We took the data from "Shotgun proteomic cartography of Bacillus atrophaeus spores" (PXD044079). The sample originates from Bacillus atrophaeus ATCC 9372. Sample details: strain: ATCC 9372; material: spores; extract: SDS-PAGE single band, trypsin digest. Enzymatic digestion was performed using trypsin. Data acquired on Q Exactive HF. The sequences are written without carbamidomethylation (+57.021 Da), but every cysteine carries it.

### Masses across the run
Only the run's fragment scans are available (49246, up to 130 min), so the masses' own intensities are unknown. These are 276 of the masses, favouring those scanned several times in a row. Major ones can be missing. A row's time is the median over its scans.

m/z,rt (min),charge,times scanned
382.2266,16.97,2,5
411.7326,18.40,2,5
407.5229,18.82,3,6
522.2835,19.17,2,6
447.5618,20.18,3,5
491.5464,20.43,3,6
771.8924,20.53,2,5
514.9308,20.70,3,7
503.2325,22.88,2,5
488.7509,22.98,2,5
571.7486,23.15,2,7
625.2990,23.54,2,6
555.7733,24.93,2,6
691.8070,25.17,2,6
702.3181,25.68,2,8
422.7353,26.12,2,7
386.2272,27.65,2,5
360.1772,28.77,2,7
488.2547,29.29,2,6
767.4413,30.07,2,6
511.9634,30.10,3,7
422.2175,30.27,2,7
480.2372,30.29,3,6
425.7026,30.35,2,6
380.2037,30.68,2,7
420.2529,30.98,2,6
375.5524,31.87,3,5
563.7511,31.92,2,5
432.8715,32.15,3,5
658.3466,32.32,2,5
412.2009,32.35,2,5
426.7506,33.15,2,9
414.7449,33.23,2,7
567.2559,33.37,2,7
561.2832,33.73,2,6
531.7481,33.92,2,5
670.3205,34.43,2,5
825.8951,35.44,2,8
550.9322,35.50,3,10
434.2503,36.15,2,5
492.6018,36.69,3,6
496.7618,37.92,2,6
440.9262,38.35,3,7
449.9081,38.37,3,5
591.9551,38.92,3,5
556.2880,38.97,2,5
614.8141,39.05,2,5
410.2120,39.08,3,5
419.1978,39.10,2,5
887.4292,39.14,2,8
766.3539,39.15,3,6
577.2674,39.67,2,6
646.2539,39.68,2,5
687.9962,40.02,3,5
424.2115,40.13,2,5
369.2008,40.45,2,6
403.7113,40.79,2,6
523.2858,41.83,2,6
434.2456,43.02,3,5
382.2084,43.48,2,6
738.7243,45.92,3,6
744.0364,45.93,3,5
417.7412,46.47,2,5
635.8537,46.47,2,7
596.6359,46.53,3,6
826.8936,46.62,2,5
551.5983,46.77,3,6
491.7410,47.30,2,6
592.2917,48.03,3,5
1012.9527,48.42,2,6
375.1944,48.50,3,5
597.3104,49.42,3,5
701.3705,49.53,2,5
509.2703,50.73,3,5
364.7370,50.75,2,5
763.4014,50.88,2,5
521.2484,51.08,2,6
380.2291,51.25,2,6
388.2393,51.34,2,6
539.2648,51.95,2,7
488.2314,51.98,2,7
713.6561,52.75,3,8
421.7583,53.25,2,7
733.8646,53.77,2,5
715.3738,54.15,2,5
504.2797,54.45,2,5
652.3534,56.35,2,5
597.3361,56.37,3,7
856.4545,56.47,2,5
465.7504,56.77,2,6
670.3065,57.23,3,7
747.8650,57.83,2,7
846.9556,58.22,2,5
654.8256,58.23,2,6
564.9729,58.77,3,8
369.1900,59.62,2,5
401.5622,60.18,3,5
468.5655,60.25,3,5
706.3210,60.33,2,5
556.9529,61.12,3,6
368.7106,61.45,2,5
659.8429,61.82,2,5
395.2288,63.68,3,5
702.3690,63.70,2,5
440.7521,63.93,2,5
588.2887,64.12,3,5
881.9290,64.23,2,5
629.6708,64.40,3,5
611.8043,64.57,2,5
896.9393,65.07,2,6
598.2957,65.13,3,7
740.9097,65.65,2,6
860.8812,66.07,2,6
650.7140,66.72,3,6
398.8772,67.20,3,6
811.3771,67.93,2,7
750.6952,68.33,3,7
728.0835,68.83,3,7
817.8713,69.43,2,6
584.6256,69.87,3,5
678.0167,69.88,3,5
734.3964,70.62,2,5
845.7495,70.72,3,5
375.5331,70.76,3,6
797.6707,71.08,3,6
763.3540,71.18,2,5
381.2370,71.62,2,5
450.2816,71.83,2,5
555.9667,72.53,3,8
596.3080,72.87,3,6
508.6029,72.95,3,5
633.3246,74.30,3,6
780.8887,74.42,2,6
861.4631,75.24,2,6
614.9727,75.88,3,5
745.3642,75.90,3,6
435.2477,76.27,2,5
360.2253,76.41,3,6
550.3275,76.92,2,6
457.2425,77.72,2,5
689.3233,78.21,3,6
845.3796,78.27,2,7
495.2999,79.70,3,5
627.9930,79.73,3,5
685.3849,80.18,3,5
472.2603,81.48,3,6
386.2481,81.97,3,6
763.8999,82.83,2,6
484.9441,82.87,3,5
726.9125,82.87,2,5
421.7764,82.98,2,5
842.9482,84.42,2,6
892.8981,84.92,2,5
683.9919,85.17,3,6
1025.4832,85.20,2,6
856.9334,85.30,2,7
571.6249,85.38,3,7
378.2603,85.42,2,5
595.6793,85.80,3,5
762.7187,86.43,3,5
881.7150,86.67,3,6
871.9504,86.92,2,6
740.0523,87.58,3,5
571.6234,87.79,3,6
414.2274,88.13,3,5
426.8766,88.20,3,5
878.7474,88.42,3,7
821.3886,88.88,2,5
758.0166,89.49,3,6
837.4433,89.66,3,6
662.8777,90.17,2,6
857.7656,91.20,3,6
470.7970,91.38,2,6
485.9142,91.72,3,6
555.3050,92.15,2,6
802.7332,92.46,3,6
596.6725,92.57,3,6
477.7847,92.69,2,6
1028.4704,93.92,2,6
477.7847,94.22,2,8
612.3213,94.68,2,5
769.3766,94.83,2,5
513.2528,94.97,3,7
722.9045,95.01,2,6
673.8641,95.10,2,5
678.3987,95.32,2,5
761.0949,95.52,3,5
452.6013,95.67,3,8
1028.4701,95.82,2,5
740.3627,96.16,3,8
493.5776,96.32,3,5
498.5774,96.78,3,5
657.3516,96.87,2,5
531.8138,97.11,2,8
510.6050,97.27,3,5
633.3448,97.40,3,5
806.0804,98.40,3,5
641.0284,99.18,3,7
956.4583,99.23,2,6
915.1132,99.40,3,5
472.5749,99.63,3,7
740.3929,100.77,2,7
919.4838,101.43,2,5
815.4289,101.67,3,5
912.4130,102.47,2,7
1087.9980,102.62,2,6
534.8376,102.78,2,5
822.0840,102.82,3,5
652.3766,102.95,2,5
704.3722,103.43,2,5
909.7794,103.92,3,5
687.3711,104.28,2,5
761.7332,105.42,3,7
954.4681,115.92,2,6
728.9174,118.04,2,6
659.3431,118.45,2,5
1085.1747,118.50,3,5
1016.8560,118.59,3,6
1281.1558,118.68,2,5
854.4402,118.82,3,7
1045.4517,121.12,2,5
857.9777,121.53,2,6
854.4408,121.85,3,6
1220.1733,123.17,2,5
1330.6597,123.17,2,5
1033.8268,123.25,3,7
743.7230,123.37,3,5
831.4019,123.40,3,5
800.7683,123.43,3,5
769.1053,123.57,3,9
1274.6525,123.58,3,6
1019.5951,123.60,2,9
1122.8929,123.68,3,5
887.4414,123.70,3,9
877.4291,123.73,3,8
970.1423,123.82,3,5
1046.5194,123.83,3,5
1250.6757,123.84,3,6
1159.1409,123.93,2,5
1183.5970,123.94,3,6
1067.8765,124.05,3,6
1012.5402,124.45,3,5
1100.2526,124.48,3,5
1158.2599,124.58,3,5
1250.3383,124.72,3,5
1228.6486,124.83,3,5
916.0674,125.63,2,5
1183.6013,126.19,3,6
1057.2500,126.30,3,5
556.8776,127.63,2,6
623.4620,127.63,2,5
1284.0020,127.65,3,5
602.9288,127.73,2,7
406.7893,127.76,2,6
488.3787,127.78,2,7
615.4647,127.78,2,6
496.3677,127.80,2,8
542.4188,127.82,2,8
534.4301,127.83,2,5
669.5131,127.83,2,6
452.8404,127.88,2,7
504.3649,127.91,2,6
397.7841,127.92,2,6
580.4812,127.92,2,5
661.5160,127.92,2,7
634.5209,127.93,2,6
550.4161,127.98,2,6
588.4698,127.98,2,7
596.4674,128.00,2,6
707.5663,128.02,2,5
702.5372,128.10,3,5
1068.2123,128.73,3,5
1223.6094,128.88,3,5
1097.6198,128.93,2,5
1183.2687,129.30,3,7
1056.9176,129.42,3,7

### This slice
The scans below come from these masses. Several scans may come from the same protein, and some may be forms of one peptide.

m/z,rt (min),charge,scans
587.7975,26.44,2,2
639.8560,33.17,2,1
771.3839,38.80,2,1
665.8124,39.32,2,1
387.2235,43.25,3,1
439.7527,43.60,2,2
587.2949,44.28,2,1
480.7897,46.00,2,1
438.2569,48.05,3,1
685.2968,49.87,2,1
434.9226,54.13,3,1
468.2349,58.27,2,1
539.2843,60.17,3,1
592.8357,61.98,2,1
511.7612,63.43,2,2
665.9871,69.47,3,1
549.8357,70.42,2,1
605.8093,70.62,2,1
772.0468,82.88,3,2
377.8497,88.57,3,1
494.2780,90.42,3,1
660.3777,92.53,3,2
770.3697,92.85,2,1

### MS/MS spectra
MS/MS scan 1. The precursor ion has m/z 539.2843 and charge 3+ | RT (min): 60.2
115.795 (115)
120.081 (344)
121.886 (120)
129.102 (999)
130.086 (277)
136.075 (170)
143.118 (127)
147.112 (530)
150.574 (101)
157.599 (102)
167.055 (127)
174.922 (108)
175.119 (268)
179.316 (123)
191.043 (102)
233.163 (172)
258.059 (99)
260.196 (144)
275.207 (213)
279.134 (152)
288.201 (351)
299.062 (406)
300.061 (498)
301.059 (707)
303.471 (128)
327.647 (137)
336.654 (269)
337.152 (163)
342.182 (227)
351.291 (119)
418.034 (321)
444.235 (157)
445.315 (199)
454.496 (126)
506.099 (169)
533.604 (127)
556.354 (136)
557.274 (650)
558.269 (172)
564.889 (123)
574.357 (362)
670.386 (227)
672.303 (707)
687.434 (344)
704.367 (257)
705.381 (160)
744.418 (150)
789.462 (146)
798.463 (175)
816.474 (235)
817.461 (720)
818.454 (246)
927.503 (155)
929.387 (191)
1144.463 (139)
Likeliest peptide: M(ox)IVTND(-h2o)QELEGLKK
How sure: 0.55
Next best: M(ox)IVT(-h2o)NDQELEGLKK (0.25)
From: Methionine aminopeptidase (map, A0ABN3Z8L6), if the peptide is right
Annotation (best match): y(1) 147.112 | y(2) 275.207 | y(4) 445.315 | y(5) 574.357 | y(6) 687.434 | y(7) 816.474 | b(6) 672.303 | b(8) 929.387 | y(1)-H2O 129.102 | y(1)-NH3 130.086 | y(5)-H2O 556.354 | y(7)-H2O 798.463 | y(8)-NH3 927.503 | b(3)-H2O 342.182 | b(5)-H2O 557.274 | b(5)-NH3 558.269 | precursor-NH3^3+ 533.604

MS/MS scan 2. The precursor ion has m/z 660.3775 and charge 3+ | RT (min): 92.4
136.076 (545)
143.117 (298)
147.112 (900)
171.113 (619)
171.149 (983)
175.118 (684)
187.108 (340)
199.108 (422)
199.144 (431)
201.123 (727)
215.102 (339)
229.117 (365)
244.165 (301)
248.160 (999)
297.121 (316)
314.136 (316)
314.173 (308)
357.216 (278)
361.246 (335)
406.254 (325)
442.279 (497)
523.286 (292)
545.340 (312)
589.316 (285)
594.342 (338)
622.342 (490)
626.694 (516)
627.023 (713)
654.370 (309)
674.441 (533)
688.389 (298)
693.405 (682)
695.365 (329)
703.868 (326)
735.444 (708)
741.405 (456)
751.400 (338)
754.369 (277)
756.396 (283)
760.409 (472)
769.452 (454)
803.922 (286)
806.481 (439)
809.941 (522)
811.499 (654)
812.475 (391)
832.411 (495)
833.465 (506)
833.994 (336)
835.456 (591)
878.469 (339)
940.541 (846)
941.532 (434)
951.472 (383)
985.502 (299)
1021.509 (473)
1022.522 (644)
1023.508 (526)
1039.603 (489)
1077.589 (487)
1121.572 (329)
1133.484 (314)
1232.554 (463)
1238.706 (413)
Likeliest peptide: TPDKSLVAQVEHTIVITK
How sure: 0.98
Next best: nothing close
From: Methionine aminopeptidase (map, A0ABN3Z8L6)
Annotation: y(1) 147.112 | y(2) 248.160 | y(3) 361.246 | y(6) 674.441 | y(7) 811.499 | y(7)^2+ 406.254 | y(8) 940.541 | y(9) 1039.603 | y(11) 1238.706 | y(14)^2+ 769.452 | y(16)^3+ 594.342 | y(17)^3+ 626.694 | b(2) 199.108 | b(3) 314.136 | b(7) 741.405 | b(13)^2+ 703.868 | b(14)^2+ 760.409 | b(15)^2+ 809.941 | b(14)-H2O^2+ 751.400 | a(2) 171.113 | precursor-H2O^3+ 654.370 | y(17)^3+ iso1 627.023

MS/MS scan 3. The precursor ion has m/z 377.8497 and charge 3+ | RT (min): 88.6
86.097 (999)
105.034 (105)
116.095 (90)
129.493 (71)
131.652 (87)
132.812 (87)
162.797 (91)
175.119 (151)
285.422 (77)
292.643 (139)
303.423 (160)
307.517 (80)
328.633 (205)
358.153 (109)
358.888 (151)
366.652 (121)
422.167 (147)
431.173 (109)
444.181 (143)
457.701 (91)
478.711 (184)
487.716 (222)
Likeliest peptide: no confident match

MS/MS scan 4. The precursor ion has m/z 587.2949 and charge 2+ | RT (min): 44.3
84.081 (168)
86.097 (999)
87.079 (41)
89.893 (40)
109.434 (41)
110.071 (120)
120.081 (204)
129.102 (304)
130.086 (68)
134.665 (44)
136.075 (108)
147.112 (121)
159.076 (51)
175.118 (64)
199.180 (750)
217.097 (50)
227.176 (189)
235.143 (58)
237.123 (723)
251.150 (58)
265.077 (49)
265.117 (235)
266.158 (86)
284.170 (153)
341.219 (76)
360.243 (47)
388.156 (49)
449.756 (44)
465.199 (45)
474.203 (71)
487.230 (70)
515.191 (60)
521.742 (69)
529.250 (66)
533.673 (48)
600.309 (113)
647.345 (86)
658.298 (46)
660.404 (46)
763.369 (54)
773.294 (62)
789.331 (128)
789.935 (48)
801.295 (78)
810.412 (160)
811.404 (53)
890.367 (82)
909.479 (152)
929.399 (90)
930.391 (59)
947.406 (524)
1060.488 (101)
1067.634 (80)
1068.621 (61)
Likeliest peptide: LLGTMENMHK
How sure: 0.90
Next best: nothing close
From: Aspartate ammonia-lyase (BATR1942_10070, A0ABM5LYH3)
Annotation: y(1) 147.112 | y(2) 284.170 | y(4) 529.250 | y(5) 658.298 | y(6) 789.331 | y(8) 947.406 | y(8)^2+ 474.203 | y(9) 1060.488 | b(2) 227.176 | y(1)-H2O 129.102 | y(1)-NH3 130.086 | y(2)-H2O 266.158 | y(8)-H2O 929.399 | y(8)-NH3 930.391 | y(8)-H2O^2+ 465.199 | y(9)-H2O^2+ 521.742 | a(2) 199.180 | GT internal 159.076 | Imm-K-NH3 84.081 | Imm-L/I 86.097 | Imm-H 110.071

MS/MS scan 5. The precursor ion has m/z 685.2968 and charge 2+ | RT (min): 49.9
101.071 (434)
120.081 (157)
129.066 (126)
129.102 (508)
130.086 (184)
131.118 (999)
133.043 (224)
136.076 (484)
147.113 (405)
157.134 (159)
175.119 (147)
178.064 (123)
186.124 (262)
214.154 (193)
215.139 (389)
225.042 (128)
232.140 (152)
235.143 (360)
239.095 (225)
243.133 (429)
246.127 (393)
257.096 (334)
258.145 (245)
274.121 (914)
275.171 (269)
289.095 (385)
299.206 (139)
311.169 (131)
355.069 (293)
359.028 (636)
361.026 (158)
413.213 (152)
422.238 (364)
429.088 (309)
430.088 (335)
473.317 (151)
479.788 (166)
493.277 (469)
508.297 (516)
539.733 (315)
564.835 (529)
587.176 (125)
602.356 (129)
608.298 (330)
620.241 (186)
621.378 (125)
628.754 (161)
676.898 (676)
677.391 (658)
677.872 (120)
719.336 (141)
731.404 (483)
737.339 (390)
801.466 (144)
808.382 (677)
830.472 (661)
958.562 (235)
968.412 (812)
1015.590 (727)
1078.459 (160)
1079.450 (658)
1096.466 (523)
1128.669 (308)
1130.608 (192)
Likeliest peptide: LCQCAEDAFQK
How sure: 0.99
Next best: nothing close
From: Methionine aminopeptidase (map, A0ABN3Z8L6)
Annotation: y(1) 147.113 | y(2) 275.171 | y(3) 422.238 | y(4) 493.277 | y(5) 608.298 | y(6) 737.339 | y(7) 808.382 | y(8) 968.412 | y(9) 1096.466 | y(10)^2+ 628.754 | b(2) 274.121 | y(1)-H2O 129.102 | y(1)-NH3 130.086 | y(2)-NH3 258.145 | y(6)-H2O 719.336 | y(9)-H2O 1078.459 | y(9)-NH3 1079.450 | y(9)-H2O^2+ 539.733 | y(10)-NH3^2+ 620.241 | a(2) 246.127 | Imm-Q 101.071 | Imm-F 120.081 | Imm-C(cam) 133.043

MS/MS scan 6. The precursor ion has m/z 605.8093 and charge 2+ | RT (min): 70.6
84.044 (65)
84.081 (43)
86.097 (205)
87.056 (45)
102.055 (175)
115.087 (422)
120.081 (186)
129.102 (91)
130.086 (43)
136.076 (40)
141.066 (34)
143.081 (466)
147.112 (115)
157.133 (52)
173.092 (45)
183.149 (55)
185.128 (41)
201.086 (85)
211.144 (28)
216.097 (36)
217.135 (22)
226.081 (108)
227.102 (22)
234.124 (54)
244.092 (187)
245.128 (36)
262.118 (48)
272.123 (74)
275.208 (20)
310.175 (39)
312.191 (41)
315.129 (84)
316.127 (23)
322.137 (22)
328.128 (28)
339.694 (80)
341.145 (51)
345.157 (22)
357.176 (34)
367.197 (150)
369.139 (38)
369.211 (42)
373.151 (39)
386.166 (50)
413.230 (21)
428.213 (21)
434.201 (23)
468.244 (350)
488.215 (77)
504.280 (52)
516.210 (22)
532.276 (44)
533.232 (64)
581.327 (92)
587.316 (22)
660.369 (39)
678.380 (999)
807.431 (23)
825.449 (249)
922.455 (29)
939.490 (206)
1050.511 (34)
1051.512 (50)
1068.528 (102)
Likeliest peptide: AAENFPITGYK
How sure: 0.99
Next best: nothing close
From: Aspartate ammonia-lyase (BATR1942_10070, A0ABM5LYH3)
Annotation: y(1) 147.112 | y(2) 310.175 | y(3) 367.197 | y(4) 468.244 | y(5) 581.327 | y(6) 678.380 | y(6)^2+ 339.694 | y(7) 825.449 | y(7)^2+ 413.230 | y(8) 939.490 | y(9) 1068.528 | b(2) 143.081 | b(3) 272.123 | b(4) 386.166 | b(5) 533.232 | y(1)-H2O 129.102 | y(1)-NH3 130.086 | y(6)-H2O 660.369 | y(7)-H2O 807.431 | y(9)-NH3 1051.512 | b(4)-NH3 369.139 | b(5)-NH3 516.210 | a(2) 115.087 | AE-CO internal 173.092 | PI-CO internal 183.149 | AE internal 201.086 | PI internal 211.144 | EN-CO internal 216.097 | FP-CO internal 217.135 | EN-H2O internal 226.081 | NF-CO internal 234.124 | EN internal 244.092 | FP internal 245.128 | NF internal 262.118 | PIT internal 312.191 | AEN internal 315.129 | TGY internal 322.137 | PITG internal 369.211 | ENFP internal 488.215 | PITGY internal 532.276 | Imm-E-H2O 84.044 | Imm-K-NH3 84.081 | Imm-L/I 86.097 | Imm-N 87.056 | Imm-E 102.055 | Imm-F 120.081 | Imm-Y 136.076

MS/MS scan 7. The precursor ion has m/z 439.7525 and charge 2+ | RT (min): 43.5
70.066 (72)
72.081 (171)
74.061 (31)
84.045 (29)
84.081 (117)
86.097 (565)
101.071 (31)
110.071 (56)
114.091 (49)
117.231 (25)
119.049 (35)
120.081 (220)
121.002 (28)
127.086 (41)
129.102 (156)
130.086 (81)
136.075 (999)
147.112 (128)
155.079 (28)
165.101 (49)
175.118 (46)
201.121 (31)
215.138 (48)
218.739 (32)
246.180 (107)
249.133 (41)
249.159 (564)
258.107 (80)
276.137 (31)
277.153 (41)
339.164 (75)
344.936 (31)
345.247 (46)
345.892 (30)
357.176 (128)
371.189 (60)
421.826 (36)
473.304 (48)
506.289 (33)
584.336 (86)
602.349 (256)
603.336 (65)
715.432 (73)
Likeliest peptide: YIEQVVK
How sure: 0.99
Next best: nothing close
From: Aspartate ammonia-lyase (BATR1942_10070, A0ABM5LYH3)
Annotation: y(1) 147.112 | y(2) 246.180 | y(3) 345.247 | y(4) 473.304 | y(5) 602.349 | y(6) 715.432 | b(2) 277.153 | y(1)-H2O 129.102 | y(1)-NH3 130.086 | y(5)-H2O 584.336 | a(2) 249.159 | EQ internal 258.107 | EQV-H2O internal 339.164 | EQV internal 357.176 | IEQ internal 371.189 | Imm-V 72.081 | Imm-E-H2O 84.045 | Imm-K-NH3 84.081 | Imm-L/I 86.097 | Imm-Q 101.071 | Imm-Y 136.075

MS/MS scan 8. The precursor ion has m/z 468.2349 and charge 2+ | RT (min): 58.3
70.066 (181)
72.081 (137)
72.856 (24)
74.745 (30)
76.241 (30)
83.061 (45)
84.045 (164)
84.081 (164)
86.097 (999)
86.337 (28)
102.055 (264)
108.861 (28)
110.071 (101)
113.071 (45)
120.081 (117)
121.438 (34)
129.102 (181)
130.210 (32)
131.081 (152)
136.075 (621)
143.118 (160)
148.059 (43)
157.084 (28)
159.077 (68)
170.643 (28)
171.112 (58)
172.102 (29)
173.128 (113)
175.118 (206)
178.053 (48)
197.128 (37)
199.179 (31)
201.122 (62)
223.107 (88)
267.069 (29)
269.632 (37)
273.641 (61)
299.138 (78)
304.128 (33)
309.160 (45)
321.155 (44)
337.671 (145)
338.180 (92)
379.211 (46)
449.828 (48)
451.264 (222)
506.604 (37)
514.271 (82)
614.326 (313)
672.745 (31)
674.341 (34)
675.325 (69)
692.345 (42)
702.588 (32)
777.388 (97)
Likeliest peptide: ASYYLYR
How sure: 0.99
Next best: nothing close
From: Nucleoside-diphosphate-sugar epimerase (BATR1942_12880, A0ABN3ZER5)
Annotation: y(1) 175.118 | y(2) 338.180 | y(3) 451.264 | y(4) 614.326 | y(5) 777.388 | b(2) 159.077 | y(2)-NH3 321.155 | b(3)-H2O 304.128 | a(2) 131.081 | Imm-L/I 86.097 | Imm-Y 136.075

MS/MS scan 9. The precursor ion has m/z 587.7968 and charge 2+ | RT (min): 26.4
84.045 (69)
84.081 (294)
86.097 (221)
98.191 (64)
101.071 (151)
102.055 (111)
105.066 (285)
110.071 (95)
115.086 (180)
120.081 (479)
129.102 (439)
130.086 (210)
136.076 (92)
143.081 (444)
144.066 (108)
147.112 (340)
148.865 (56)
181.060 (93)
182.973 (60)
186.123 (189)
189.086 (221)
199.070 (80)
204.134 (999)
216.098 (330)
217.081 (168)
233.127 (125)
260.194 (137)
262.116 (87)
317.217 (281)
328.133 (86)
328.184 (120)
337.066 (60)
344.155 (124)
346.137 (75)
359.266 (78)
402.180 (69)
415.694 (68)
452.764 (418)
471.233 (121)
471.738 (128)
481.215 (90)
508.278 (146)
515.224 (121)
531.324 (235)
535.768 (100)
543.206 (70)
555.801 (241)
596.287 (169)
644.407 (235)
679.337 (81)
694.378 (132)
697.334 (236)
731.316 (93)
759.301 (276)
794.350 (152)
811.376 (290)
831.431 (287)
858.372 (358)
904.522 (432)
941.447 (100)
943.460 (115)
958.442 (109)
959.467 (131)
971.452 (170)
Likeliest peptide: SQQHDYVIGK
How sure: 0.99
Next best: nothing close
From: 23S rRNA methyltransferase (BATR1942_19090, A0ABM5M3K7)
Annotation: y(1) 147.112 | y(2) 204.134 | y(3) 317.217 | y(6) 694.378 | y(7) 831.431 | b(2) 216.098 | b(3) 344.155 | b(4) 481.215 | b(6) 759.301 | b(7) 858.372 | b(8) 971.452 | y(1)-H2O 129.102 | y(1)-NH3 130.086 | y(2)-H2O 186.123 | y(8)-NH3^2+ 471.738 | y(9)-NH3^2+ 535.768 | b(2)-NH3 199.070 | a(8) 943.460 | HDYV internal 515.224 | Imm-Q-NH3 84.045 | Imm-K-NH3 84.081 | Imm-L/I 86.097 | Imm-Q 101.071 | Imm-H 110.071 | Imm-Y 136.076
Probably mixed in: DTFNTSSSTSK, charge 2, m/z 587.76; its peaks: b(2) 217.081 | y(6) 596.287 | y(7) 697.334 | y(8) 811.376 | y(9) 958.442

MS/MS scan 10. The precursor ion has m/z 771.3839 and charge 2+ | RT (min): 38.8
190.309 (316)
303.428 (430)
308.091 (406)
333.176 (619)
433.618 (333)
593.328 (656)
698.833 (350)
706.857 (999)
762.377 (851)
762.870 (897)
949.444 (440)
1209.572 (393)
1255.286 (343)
Likeliest peptide: EYRQEKDFLGEK
How sure: 0.90
Next best: nothing close
From: Aspartate ammonia-lyase (BATR1942_10070, A0ABM5LYH3)
Annotation: y(3) 333.176 | y(5) 593.328 | y(11)^2+ 706.857 | b(7) 949.444 | b(9) 1209.572 | precursor-H2O^2+ 762.377 | precursor-NH3^2+ 762.870

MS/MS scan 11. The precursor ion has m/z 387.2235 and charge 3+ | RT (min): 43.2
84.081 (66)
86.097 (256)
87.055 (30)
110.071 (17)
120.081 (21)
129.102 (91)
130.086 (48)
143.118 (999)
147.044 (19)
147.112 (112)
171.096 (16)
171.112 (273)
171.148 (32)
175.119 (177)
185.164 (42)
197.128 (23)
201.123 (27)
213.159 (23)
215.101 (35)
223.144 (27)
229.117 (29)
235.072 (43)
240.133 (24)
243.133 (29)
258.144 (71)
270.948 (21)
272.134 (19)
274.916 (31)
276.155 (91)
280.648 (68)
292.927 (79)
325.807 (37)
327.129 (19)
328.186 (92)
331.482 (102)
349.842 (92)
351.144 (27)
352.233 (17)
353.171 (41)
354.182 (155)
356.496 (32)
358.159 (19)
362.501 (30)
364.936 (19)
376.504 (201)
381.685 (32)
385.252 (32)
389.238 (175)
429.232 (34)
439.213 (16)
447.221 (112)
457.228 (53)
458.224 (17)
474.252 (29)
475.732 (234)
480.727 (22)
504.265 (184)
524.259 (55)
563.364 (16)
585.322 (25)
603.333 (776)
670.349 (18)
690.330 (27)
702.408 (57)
Likeliest peptide: no reliable match

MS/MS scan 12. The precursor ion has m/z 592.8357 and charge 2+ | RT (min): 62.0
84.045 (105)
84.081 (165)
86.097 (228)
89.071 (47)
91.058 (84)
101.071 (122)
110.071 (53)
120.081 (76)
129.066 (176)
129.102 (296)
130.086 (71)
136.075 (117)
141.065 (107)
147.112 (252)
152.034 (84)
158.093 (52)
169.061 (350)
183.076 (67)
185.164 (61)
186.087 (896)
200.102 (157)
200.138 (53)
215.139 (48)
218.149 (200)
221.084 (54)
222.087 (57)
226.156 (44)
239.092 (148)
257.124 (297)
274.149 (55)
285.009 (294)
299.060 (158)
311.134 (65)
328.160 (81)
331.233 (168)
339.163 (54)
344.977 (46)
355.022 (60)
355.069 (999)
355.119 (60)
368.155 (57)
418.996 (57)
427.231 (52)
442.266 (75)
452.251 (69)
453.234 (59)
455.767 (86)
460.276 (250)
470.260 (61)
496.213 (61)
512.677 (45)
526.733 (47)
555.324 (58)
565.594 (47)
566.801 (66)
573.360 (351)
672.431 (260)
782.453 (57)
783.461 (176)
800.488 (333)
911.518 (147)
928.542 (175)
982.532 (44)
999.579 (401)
Likeliest peptide: GQAQQVIELAK
How sure: 0.99
Next best: nothing close
From: 23S rRNA methyltransferase (BATR1942_19090, A0ABM5M3K7)
Annotation: y(1) 147.112 | y(2) 218.149 | y(3) 331.233 | y(4) 460.276 | y(5) 573.360 | y(6) 672.431 | y(7) 800.488 | y(8) 928.542 | y(9) 999.579 | b(2) 186.087 | b(3) 257.124 | y(1)-H2O 129.102 | y(1)-NH3 130.086 | y(2)-H2O 200.138 | y(4)-H2O 442.266 | y(7)-NH3 783.461 | y(8)-NH3 911.518 | y(8)-H2O^2+ 455.767 | y(10)-H2O^2+ 555.324 | b(2)-NH3 169.061 | b(4)-NH3 368.155 | b(5)-NH3 496.213 | a(2) 158.093 | QA internal 200.102 | QAQ internal 328.160 | AQQV internal 427.231 | QVIE internal 470.260 | Imm-E-H2O 84.045 | Imm-K-NH3 84.081 | Imm-L/I 86.097 | Imm-Q 101.071

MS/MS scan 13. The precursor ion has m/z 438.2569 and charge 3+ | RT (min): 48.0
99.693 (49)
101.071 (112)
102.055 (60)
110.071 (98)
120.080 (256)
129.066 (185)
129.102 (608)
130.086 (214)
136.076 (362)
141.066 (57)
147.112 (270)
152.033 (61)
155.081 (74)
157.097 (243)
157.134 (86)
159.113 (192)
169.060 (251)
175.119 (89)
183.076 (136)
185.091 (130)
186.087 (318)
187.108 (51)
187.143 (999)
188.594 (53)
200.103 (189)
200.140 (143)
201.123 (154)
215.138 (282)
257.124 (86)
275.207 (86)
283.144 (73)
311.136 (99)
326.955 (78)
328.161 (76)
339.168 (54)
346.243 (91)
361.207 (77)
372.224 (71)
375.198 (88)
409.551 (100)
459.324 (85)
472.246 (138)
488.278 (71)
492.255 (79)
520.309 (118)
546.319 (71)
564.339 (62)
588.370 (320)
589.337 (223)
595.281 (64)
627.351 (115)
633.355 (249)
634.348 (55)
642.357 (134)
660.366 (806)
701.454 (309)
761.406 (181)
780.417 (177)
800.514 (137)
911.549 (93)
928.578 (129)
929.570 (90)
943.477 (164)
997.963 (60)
Relative to scan 12, this peptide measures about 128.09 Da heavier. Shared peaks include scan 12's b(2), b(3) and y(1). Shifted by that mass: scan 12's y(2) to 346.243 (y(3) here), y(3) to 459.324 (y(4) here), y(4) to 588.370 (y(5) here), y(5) to 701.454 (y(6) here), y(6) to 800.514 (y(7) here).
Likeliest peptide: GQAQQVIELAKK
How sure: 0.99
Next best: nothing close
From: 23S rRNA methyltransferase (BATR1942_19090, A0ABM5M3K7)
Annotation: y(1) 147.112 | y(2) 275.207 | y(3) 346.243 | y(4) 459.324 | y(5) 588.370 | y(6) 701.454 | y(7) 800.514 | y(8) 928.578 | y(10)^2+ 564.339 | b(2) 186.087 | b(3) 257.124 | y(1)-H2O 129.102 | y(1)-NH3 130.086 | y(8)-NH3 911.549 | y(9)-NH3^2+ 520.309 | b(2)-NH3 169.060 | b(6)-NH3 595.281 | QAQ internal 328.161 | Imm-Q 101.071 | Imm-E 102.055
Probably mixed in: SPSVYFSGKVDK, charge 3, m/z 438.56; its peaks: b(2) 185.091 | y(3) 361.207 | y(5) 546.319 | y(6) 633.355 | y(7) 780.417

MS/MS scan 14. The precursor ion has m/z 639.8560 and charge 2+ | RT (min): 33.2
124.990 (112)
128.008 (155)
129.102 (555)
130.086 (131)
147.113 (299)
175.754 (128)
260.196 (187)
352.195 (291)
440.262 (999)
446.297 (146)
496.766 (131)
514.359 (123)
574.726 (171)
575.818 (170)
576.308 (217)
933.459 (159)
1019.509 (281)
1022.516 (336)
Likeliest peptide: KKAQDFDSVIK
How sure: 0.99
Next best: nothing close
From: Aspartate ammonia-lyase (BATR1942_10070, A0ABM5LYH3)
Annotation: y(1) 147.113 | y(2) 260.196 | y(4) 446.297 | y(9) 1022.516 | b(9) 1019.509 | y(1)-H2O 129.102 | y(1)-NH3 130.086 | y(8)-H2O 933.459

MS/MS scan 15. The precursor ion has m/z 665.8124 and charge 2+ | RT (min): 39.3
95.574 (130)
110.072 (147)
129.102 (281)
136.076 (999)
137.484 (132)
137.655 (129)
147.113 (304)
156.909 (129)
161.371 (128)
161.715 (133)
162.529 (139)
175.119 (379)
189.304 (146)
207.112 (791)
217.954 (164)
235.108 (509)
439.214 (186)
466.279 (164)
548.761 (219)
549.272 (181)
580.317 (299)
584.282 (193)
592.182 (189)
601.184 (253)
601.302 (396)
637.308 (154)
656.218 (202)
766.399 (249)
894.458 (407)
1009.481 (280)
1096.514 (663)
Likeliest peptide: YASDQWNYKR
How sure: 0.99
Next best: nothing close
From: Octanoyltransferase LipM (lipM, A0ABN3ZFJ4)
Annotation: y(1) 175.119 | y(3) 466.279 | y(4) 580.317 | y(5) 766.399 | y(6) 894.458 | y(7) 1009.481 | y(8) 1096.514 | y(8)^2+ 548.761 | y(9)^2+ 584.282 | b(2) 235.108 | y(6)-NH3^2+ 439.214 | a(2) 207.112 | Imm-Y 136.076

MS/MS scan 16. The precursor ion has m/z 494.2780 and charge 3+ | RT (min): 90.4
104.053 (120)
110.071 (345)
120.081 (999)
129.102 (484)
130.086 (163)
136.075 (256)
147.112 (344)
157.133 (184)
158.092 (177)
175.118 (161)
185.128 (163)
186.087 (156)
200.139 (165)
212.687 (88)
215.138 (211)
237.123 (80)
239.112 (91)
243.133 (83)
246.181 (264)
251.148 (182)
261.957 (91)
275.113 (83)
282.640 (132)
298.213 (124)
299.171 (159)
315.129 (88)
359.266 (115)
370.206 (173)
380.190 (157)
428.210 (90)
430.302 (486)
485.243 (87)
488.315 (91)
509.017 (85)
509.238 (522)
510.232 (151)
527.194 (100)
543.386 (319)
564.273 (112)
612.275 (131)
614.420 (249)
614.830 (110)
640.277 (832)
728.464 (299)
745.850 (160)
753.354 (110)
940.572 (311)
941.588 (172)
Likeliest peptide: IHEEMINALAIVK
How sure: 0.99
Next best: nothing close
From: Aspartate ammonia-lyase (BATR1942_10070, A0ABM5LYH3)
Annotation: y(1) 147.112 | y(2) 246.181 | y(3) 359.266 | y(4) 430.302 | y(5) 543.386 | y(6) 614.420 | y(7) 728.464 | b(2) 251.148 | b(3) 380.190 | b(4) 509.238 | b(5) 640.277 | b(6) 753.354 | y(1)-H2O 129.102 | y(1)-NH3 130.086 | a(5) 612.275 | AL-CO internal 157.133 | NA-CO internal 158.092 | AL internal 185.128 | NA internal 186.087 | LAI internal 298.213 | INA internal 299.171 | NALA internal 370.206 | HEEM internal 527.194 | Imm-M 104.053 | Imm-H 110.071

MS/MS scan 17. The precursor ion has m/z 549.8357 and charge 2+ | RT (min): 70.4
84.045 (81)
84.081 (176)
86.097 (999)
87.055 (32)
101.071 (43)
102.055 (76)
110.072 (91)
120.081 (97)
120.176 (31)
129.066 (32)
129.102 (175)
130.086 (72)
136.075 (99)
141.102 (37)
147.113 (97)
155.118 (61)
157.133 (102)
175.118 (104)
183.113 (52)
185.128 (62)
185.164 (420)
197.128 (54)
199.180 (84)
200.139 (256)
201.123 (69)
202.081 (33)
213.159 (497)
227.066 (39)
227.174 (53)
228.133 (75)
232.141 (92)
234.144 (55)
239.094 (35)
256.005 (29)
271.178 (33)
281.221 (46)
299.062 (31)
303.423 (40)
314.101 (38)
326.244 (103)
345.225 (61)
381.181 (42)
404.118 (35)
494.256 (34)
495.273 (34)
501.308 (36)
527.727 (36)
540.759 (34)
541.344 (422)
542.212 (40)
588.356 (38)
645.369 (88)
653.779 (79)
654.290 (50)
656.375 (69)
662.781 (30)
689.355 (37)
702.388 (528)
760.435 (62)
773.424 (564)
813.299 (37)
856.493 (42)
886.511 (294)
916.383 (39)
Likeliest peptide: VLIAGGSGVIGR
How sure: 0.99
Next best: nothing close
From: Nucleoside-diphosphate-sugar epimerase (BATR1942_12880, A0ABN3ZER5)
Annotation: y(1) 175.118 | y(2) 232.141 | y(3) 345.225 | y(5) 501.308 | y(7) 645.369 | y(8) 702.388 | y(9) 773.424 | y(10) 886.511 | b(2) 213.159 | b(3) 326.244 | a(2) 185.164 | AG-CO internal 101.071 | AG internal 129.066 | IA-CO internal 157.133 | IA internal 185.128 | LI-CO internal 199.180 | GGS internal 202.081 | LI internal 227.174 | Imm-L/I 86.097

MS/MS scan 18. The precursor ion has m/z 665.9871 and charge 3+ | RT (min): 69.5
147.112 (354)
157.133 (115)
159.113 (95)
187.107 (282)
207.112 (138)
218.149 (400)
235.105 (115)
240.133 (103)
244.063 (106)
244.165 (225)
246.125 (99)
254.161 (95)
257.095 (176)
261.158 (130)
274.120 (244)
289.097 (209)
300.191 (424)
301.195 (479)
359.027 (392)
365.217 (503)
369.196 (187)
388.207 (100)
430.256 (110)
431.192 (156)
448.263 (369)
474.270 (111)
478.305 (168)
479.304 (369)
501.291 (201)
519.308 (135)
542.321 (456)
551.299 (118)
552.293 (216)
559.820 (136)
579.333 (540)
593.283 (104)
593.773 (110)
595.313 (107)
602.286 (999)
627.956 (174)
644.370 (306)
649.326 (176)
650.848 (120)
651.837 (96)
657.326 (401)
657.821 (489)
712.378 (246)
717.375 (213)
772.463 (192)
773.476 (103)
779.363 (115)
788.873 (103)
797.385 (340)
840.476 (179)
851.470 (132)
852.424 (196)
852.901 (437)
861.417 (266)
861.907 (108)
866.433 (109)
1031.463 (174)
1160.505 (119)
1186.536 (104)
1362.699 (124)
Likeliest peptide: LCQCAEDAFQKGLQQAK picked at isotope +1
How sure: 0.99
Next best: nothing close
From: Methionine aminopeptidase (map, A0ABN3Z8L6)
Annotation: y(1) 147.112 | y(2) 218.149 | y(4) 474.270 | y(6) 644.370 | y(7) 772.463 | y(10)^2+ 559.820 | y(12) 1362.699 | y(13)^2+ 717.375 | y(14)^2+ 797.385 | y(15)^2+ 861.417 | y(16)^3+ 627.956 | b(2) 274.120 | y(10)-NH3^2+ 551.299 | y(14)-NH3^2+ 788.873 | y(15)-H2O^2+ 852.424 | y(15)-NH3^2+ 852.901 | a(2) 246.125

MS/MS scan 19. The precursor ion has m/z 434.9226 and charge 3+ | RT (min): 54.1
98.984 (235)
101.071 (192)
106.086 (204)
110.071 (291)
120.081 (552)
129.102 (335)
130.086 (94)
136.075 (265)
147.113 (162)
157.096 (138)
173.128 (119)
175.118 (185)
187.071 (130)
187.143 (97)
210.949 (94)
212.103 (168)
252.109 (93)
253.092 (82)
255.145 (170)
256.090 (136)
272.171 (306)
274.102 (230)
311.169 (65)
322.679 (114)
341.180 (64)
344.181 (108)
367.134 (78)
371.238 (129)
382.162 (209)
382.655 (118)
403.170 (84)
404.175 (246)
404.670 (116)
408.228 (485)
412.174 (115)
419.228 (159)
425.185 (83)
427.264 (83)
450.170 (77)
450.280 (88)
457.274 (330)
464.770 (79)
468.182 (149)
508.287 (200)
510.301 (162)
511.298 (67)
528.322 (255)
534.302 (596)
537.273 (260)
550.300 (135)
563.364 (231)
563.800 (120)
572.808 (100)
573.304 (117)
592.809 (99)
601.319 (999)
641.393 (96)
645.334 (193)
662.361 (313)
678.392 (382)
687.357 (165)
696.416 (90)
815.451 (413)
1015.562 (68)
Likeliest peptide: KQGITIQYVPR
How sure: 0.99
Next best: nothing close
From: 23S rRNA methyltransferase (BATR1942_19090, A0ABM5M3K7)
Annotation: y(1) 175.118 | y(2) 272.171 | y(3) 371.238 | y(4) 534.302 | y(5) 662.361 | b(4) 427.264 | b(6) 641.393 | y(2)-NH3 255.145 | y(5)-NH3 645.334 | b(2)-H2O^2+ 120.081 | b(5)-H2O 510.301 | Imm-Q 101.071 | Imm-Y 136.075
Probably mixed in: VGESIHDIFRK, charge 3, m/z 434.24; its peaks: y(1) 147.113 | b(2) 157.096 | y(3) 450.280 | y(4) 563.364 | y(5) 678.392 | y(6) 815.451 | y(8) 1015.562

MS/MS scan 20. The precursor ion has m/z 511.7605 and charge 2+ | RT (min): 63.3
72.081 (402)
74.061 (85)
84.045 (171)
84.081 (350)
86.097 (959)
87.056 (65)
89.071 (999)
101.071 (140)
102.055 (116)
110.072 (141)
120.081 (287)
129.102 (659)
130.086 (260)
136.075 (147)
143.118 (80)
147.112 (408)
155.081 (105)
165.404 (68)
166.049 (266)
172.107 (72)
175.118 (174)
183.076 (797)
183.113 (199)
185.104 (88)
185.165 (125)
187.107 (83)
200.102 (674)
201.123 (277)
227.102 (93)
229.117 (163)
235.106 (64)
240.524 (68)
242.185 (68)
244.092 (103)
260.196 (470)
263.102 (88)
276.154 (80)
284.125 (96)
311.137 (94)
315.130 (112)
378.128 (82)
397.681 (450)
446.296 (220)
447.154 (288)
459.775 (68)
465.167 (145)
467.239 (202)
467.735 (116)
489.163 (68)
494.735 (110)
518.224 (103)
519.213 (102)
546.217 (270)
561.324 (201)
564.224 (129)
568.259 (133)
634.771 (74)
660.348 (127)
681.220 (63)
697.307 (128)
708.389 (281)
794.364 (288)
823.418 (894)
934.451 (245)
Against scan 14, this peptide measures about 256.19 Da lighter. Recurring here: scan 14's y(1), y(2) and y(4).
Likeliest peptide: AQDFDSVIK
How sure: 0.99
Next best: nothing close
From: Aspartate ammonia-lyase (BATR1942_10070, A0ABM5LYH3)
Annotation: y(1) 147.112 | y(2) 260.196 | y(4) 446.296 | y(5) 561.324 | y(6) 708.389 | y(7) 823.418 | b(2) 200.102 | b(3) 315.130 | y(1)-H2O 129.102 | y(1)-NH3 130.086 | y(2)-H2O 242.185 | y(8)-NH3 934.451 | y(8)-H2O^2+ 467.239 | b(2)-NH3 183.076 | a(2) 172.107 | SV internal 187.107 | DF-CO internal 235.106 | QD internal 244.092 | DF internal 263.102 | DFD internal 378.128 | Imm-V 72.081 | Imm-Q-NH3 84.045 | Imm-K-NH3 84.081 | Imm-L/I 86.097 | Imm-Q 101.071 | Imm-F 120.081

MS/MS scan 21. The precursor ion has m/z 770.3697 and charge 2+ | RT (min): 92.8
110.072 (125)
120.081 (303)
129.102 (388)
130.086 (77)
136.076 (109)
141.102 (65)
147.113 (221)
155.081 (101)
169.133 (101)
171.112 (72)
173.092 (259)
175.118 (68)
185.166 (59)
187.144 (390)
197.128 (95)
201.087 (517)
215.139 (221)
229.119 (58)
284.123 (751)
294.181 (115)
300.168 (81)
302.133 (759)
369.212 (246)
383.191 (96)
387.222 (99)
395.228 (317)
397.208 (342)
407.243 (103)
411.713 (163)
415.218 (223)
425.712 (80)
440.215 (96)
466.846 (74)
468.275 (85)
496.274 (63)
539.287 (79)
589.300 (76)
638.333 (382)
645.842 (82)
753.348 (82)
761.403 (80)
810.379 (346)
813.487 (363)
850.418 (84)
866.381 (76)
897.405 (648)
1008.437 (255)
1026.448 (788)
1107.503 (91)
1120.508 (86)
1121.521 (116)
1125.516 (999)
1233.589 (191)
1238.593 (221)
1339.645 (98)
Likeliest peptide: AETIVESGDGWTFK
How sure: 0.99
Next best: nothing close
From: Methionine aminopeptidase (map, A0ABN3Z8L6)
Annotation: y(1) 147.113 | y(2) 294.181 | y(3) 395.228 | y(5) 638.333 | y(6) 753.348 | y(7) 810.379 | y(8) 897.405 | y(9) 1026.448 | y(10) 1125.516 | y(11) 1238.593 | y(12) 1339.645 | b(2) 201.087 | b(3) 302.133 | b(4) 415.218 | y(1)-H2O 129.102 | y(1)-NH3 130.086 | y(9)-H2O 1008.437 | y(10)-H2O 1107.503 | b(3)-H2O 284.123 | b(4)-H2O 397.208 | b(5)-H2O 496.274 | a(2) 173.092 | a(4) 387.222 | TI-CO internal 187.144 | TI-H2O internal 197.128 | TI internal 215.139 | VE internal 229.119 | Imm-F 120.081

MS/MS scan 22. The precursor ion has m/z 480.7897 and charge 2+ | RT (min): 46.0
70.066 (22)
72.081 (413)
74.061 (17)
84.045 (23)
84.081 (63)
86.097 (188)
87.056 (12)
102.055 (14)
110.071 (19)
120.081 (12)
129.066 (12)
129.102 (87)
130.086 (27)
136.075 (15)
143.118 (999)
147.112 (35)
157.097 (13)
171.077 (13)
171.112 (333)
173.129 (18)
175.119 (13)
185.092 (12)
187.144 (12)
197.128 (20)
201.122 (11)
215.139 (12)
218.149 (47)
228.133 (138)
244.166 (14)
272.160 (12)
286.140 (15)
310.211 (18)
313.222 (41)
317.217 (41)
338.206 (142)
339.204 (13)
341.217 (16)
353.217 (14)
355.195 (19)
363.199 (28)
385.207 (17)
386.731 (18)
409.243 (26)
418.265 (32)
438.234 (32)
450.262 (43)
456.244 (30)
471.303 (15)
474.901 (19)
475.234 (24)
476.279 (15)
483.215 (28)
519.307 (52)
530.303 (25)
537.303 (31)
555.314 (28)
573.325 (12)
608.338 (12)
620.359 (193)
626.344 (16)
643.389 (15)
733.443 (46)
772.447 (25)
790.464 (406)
Likeliest peptide: AVGLTTTVAK
How sure: 0.99
Next best: nothing close
From: 23S rRNA methyltransferase (BATR1942_19090, A0ABM5M3K7)
Annotation: y(1) 147.112 | y(2) 218.149 | y(3) 317.217 | y(4) 418.265 | y(5) 519.307 | y(6) 620.359 | y(7) 733.443 | y(8) 790.464 | b(2) 171.112 | b(3) 228.133 | b(4) 341.217 | y(1)-H2O 129.102 | y(1)-NH3 130.086 | y(2)-NH3 201.122 | y(8)-H2O 772.447 | y(8)-H2O^2+ 386.731 | b(7)-H2O 626.344 | a(2) 143.118 | a(4) 313.222 | VG internal 157.097 | LT-CO internal 187.144 | LT-H2O internal 197.128 | LT internal 215.139 | GLT internal 272.160 | Imm-V 72.081 | Imm-T 74.061 | Imm-K-NH3 84.081 | Imm-L/I 86.097

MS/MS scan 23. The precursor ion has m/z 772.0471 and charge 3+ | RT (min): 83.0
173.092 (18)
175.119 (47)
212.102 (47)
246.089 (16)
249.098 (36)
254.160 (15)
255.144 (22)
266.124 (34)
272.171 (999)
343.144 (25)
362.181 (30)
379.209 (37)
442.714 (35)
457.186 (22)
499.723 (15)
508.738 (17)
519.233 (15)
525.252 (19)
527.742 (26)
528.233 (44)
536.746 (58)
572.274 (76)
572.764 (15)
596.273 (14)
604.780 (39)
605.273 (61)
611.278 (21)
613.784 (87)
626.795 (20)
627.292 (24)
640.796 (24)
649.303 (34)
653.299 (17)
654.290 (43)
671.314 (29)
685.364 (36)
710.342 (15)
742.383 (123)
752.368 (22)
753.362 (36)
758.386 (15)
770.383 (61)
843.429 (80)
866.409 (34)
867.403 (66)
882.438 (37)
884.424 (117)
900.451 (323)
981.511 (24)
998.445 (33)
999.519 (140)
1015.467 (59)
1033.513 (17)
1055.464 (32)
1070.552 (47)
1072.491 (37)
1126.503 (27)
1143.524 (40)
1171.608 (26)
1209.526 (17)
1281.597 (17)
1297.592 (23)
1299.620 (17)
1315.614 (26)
Likeliest peptide: QHLYEVNMGATAVGTGLNADPR
How sure: 0.99
Next best: nothing close
From: Aspartate ammonia-lyase (BATR1942_10070, A0ABM5LYH3)
Annotation: y(1) 175.119 | y(2) 272.171 | y(5) 572.274 | y(6) 685.364 | y(7) 742.383 | y(8) 843.429 | y(9) 900.451 | y(10) 999.519 | y(11) 1070.552 | y(12) 1171.608 | b(2) 266.124 | b(3) 379.209 | b(5) 671.314 | b(6) 770.383 | b(7) 884.424 | b(7)^2+ 442.714 | b(8) 1015.467 | b(9) 1072.491 | b(9)^2+ 536.746 | b(10) 1143.524 | b(12) 1315.614 | y(2)-H2O 254.160 | y(2)-NH3 255.144 | y(9)-H2O 882.438 | y(10)-H2O 981.511 | b(2)-NH3 249.098 | b(3)-NH3 362.181 | b(5)-H2O 653.299 | b(5)-NH3 654.290 | b(6)-H2O 752.368 | b(6)-NH3 753.362 | b(7)-H2O 866.409 | b(7)-NH3 867.403 | b(8)-NH3 998.445 | b(8)-NH3^2+ 499.723 | b(9)-NH3 1055.464 | b(9)-H2O^2+ 527.742 | b(9)-NH3^2+ 528.233 | b(10)-NH3 1126.503 | b(11)-H2O^2+ 613.784 | b(12)-H2O 1297.592 | b(12)-H2O^2+ 649.303 | AT internal 173.092 | NM internal 246.089

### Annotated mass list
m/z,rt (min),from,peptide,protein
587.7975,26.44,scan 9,SQQHDYVIGK,23S rRNA methyltransferase (A0ABM5M3K7)
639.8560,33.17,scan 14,KKAQDFDSVIK,Aspartate ammonia-lyase (A0ABM5LYH3)
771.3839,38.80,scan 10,EYRQEKDFLGEK,Aspartate ammonia-lyase (A0ABM5LYH3)
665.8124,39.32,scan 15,YASDQWNYKR,lipM
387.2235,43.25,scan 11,unassigned,-
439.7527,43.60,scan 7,YIEQVVK,Aspartate ammonia-lyase (A0ABM5LYH3)
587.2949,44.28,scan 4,LLGTMENMHK,Aspartate ammonia-lyase (A0ABM5LYH3)
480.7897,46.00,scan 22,AVGLTTTVAK,23S rRNA methyltransferase (A0ABM5M3K7)
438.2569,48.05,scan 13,GQAQQVIELAKK,23S rRNA methyltransferase (A0ABM5M3K7)
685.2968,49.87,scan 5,LCQCAEDAFQK,map
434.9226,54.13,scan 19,KQGITIQYVPR,23S rRNA methyltransferase (A0ABM5M3K7)
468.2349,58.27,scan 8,ASYYLYR,Nucleoside-diphosphate-sugar epimerase (A0ABN3ZER5)
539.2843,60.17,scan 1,M(ox)IVTND(-h2o)QELEGLKK (uncertain),"map, if the peptide is right"
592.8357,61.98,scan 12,GQAQQVIELAK,23S rRNA methyltransferase (A0ABM5M3K7)
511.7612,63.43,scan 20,AQDFDSVIK,Aspartate ammonia-lyase (A0ABM5LYH3)
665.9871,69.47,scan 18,LCQCAEDAFQKGLQQAK picked at isotope +1,map
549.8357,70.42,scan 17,VLIAGGSGVIGR,Nucleoside-diphosphate-sugar epimerase (A0ABN3ZER5)
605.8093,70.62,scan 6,AAENFPITGYK,Aspartate ammonia-lyase (A0ABM5LYH3)
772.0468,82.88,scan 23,QHLYEVNMGATAVGTGLNADPR,Aspartate ammonia-lyase (A0ABM5LYH3)
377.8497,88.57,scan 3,unassigned,-
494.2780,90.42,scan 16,IHEEMINALAIVK,Aspartate ammonia-lyase (A0ABM5LYH3)
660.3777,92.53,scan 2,TPDKSLVAQVEHTIVITK,map
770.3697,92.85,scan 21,AETIVESGDGWTFK,map

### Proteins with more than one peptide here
- Scans 2, 5, 18 and 21: 4 peptides of Methionine aminopeptidase (map, A0ABN3Z8L6). These scans cover residues 122-138 and 209-240 of its 249 residues. Scan 1 may belong here too.
- Scans 4, 6, 7, 10, 14, 16, 20 and 23: 8 peptides of Aspartate ammonia-lyase (BATR1942_10070, A0ABM5LYH3). These scans cover residues 7-18, 33-56, 163-172, 176-186 and 223-251 of its 476 residues.
- Scans 8 and 17: 2 peptides of Nucleoside-diphosphate-sugar epimerase (BATR1942_12880, A0ABN3ZER5). These scans cover residues 4-15 and 91-97 of its 254 residues.
- Scans 9, 12, 13, 19 and 22: 5 peptides of 23S rRNA methyltransferase (BATR1942_19090, A0ABM5M3K7). These scans cover residues 2-11, 36-57 and 133-142 of its 249 residues.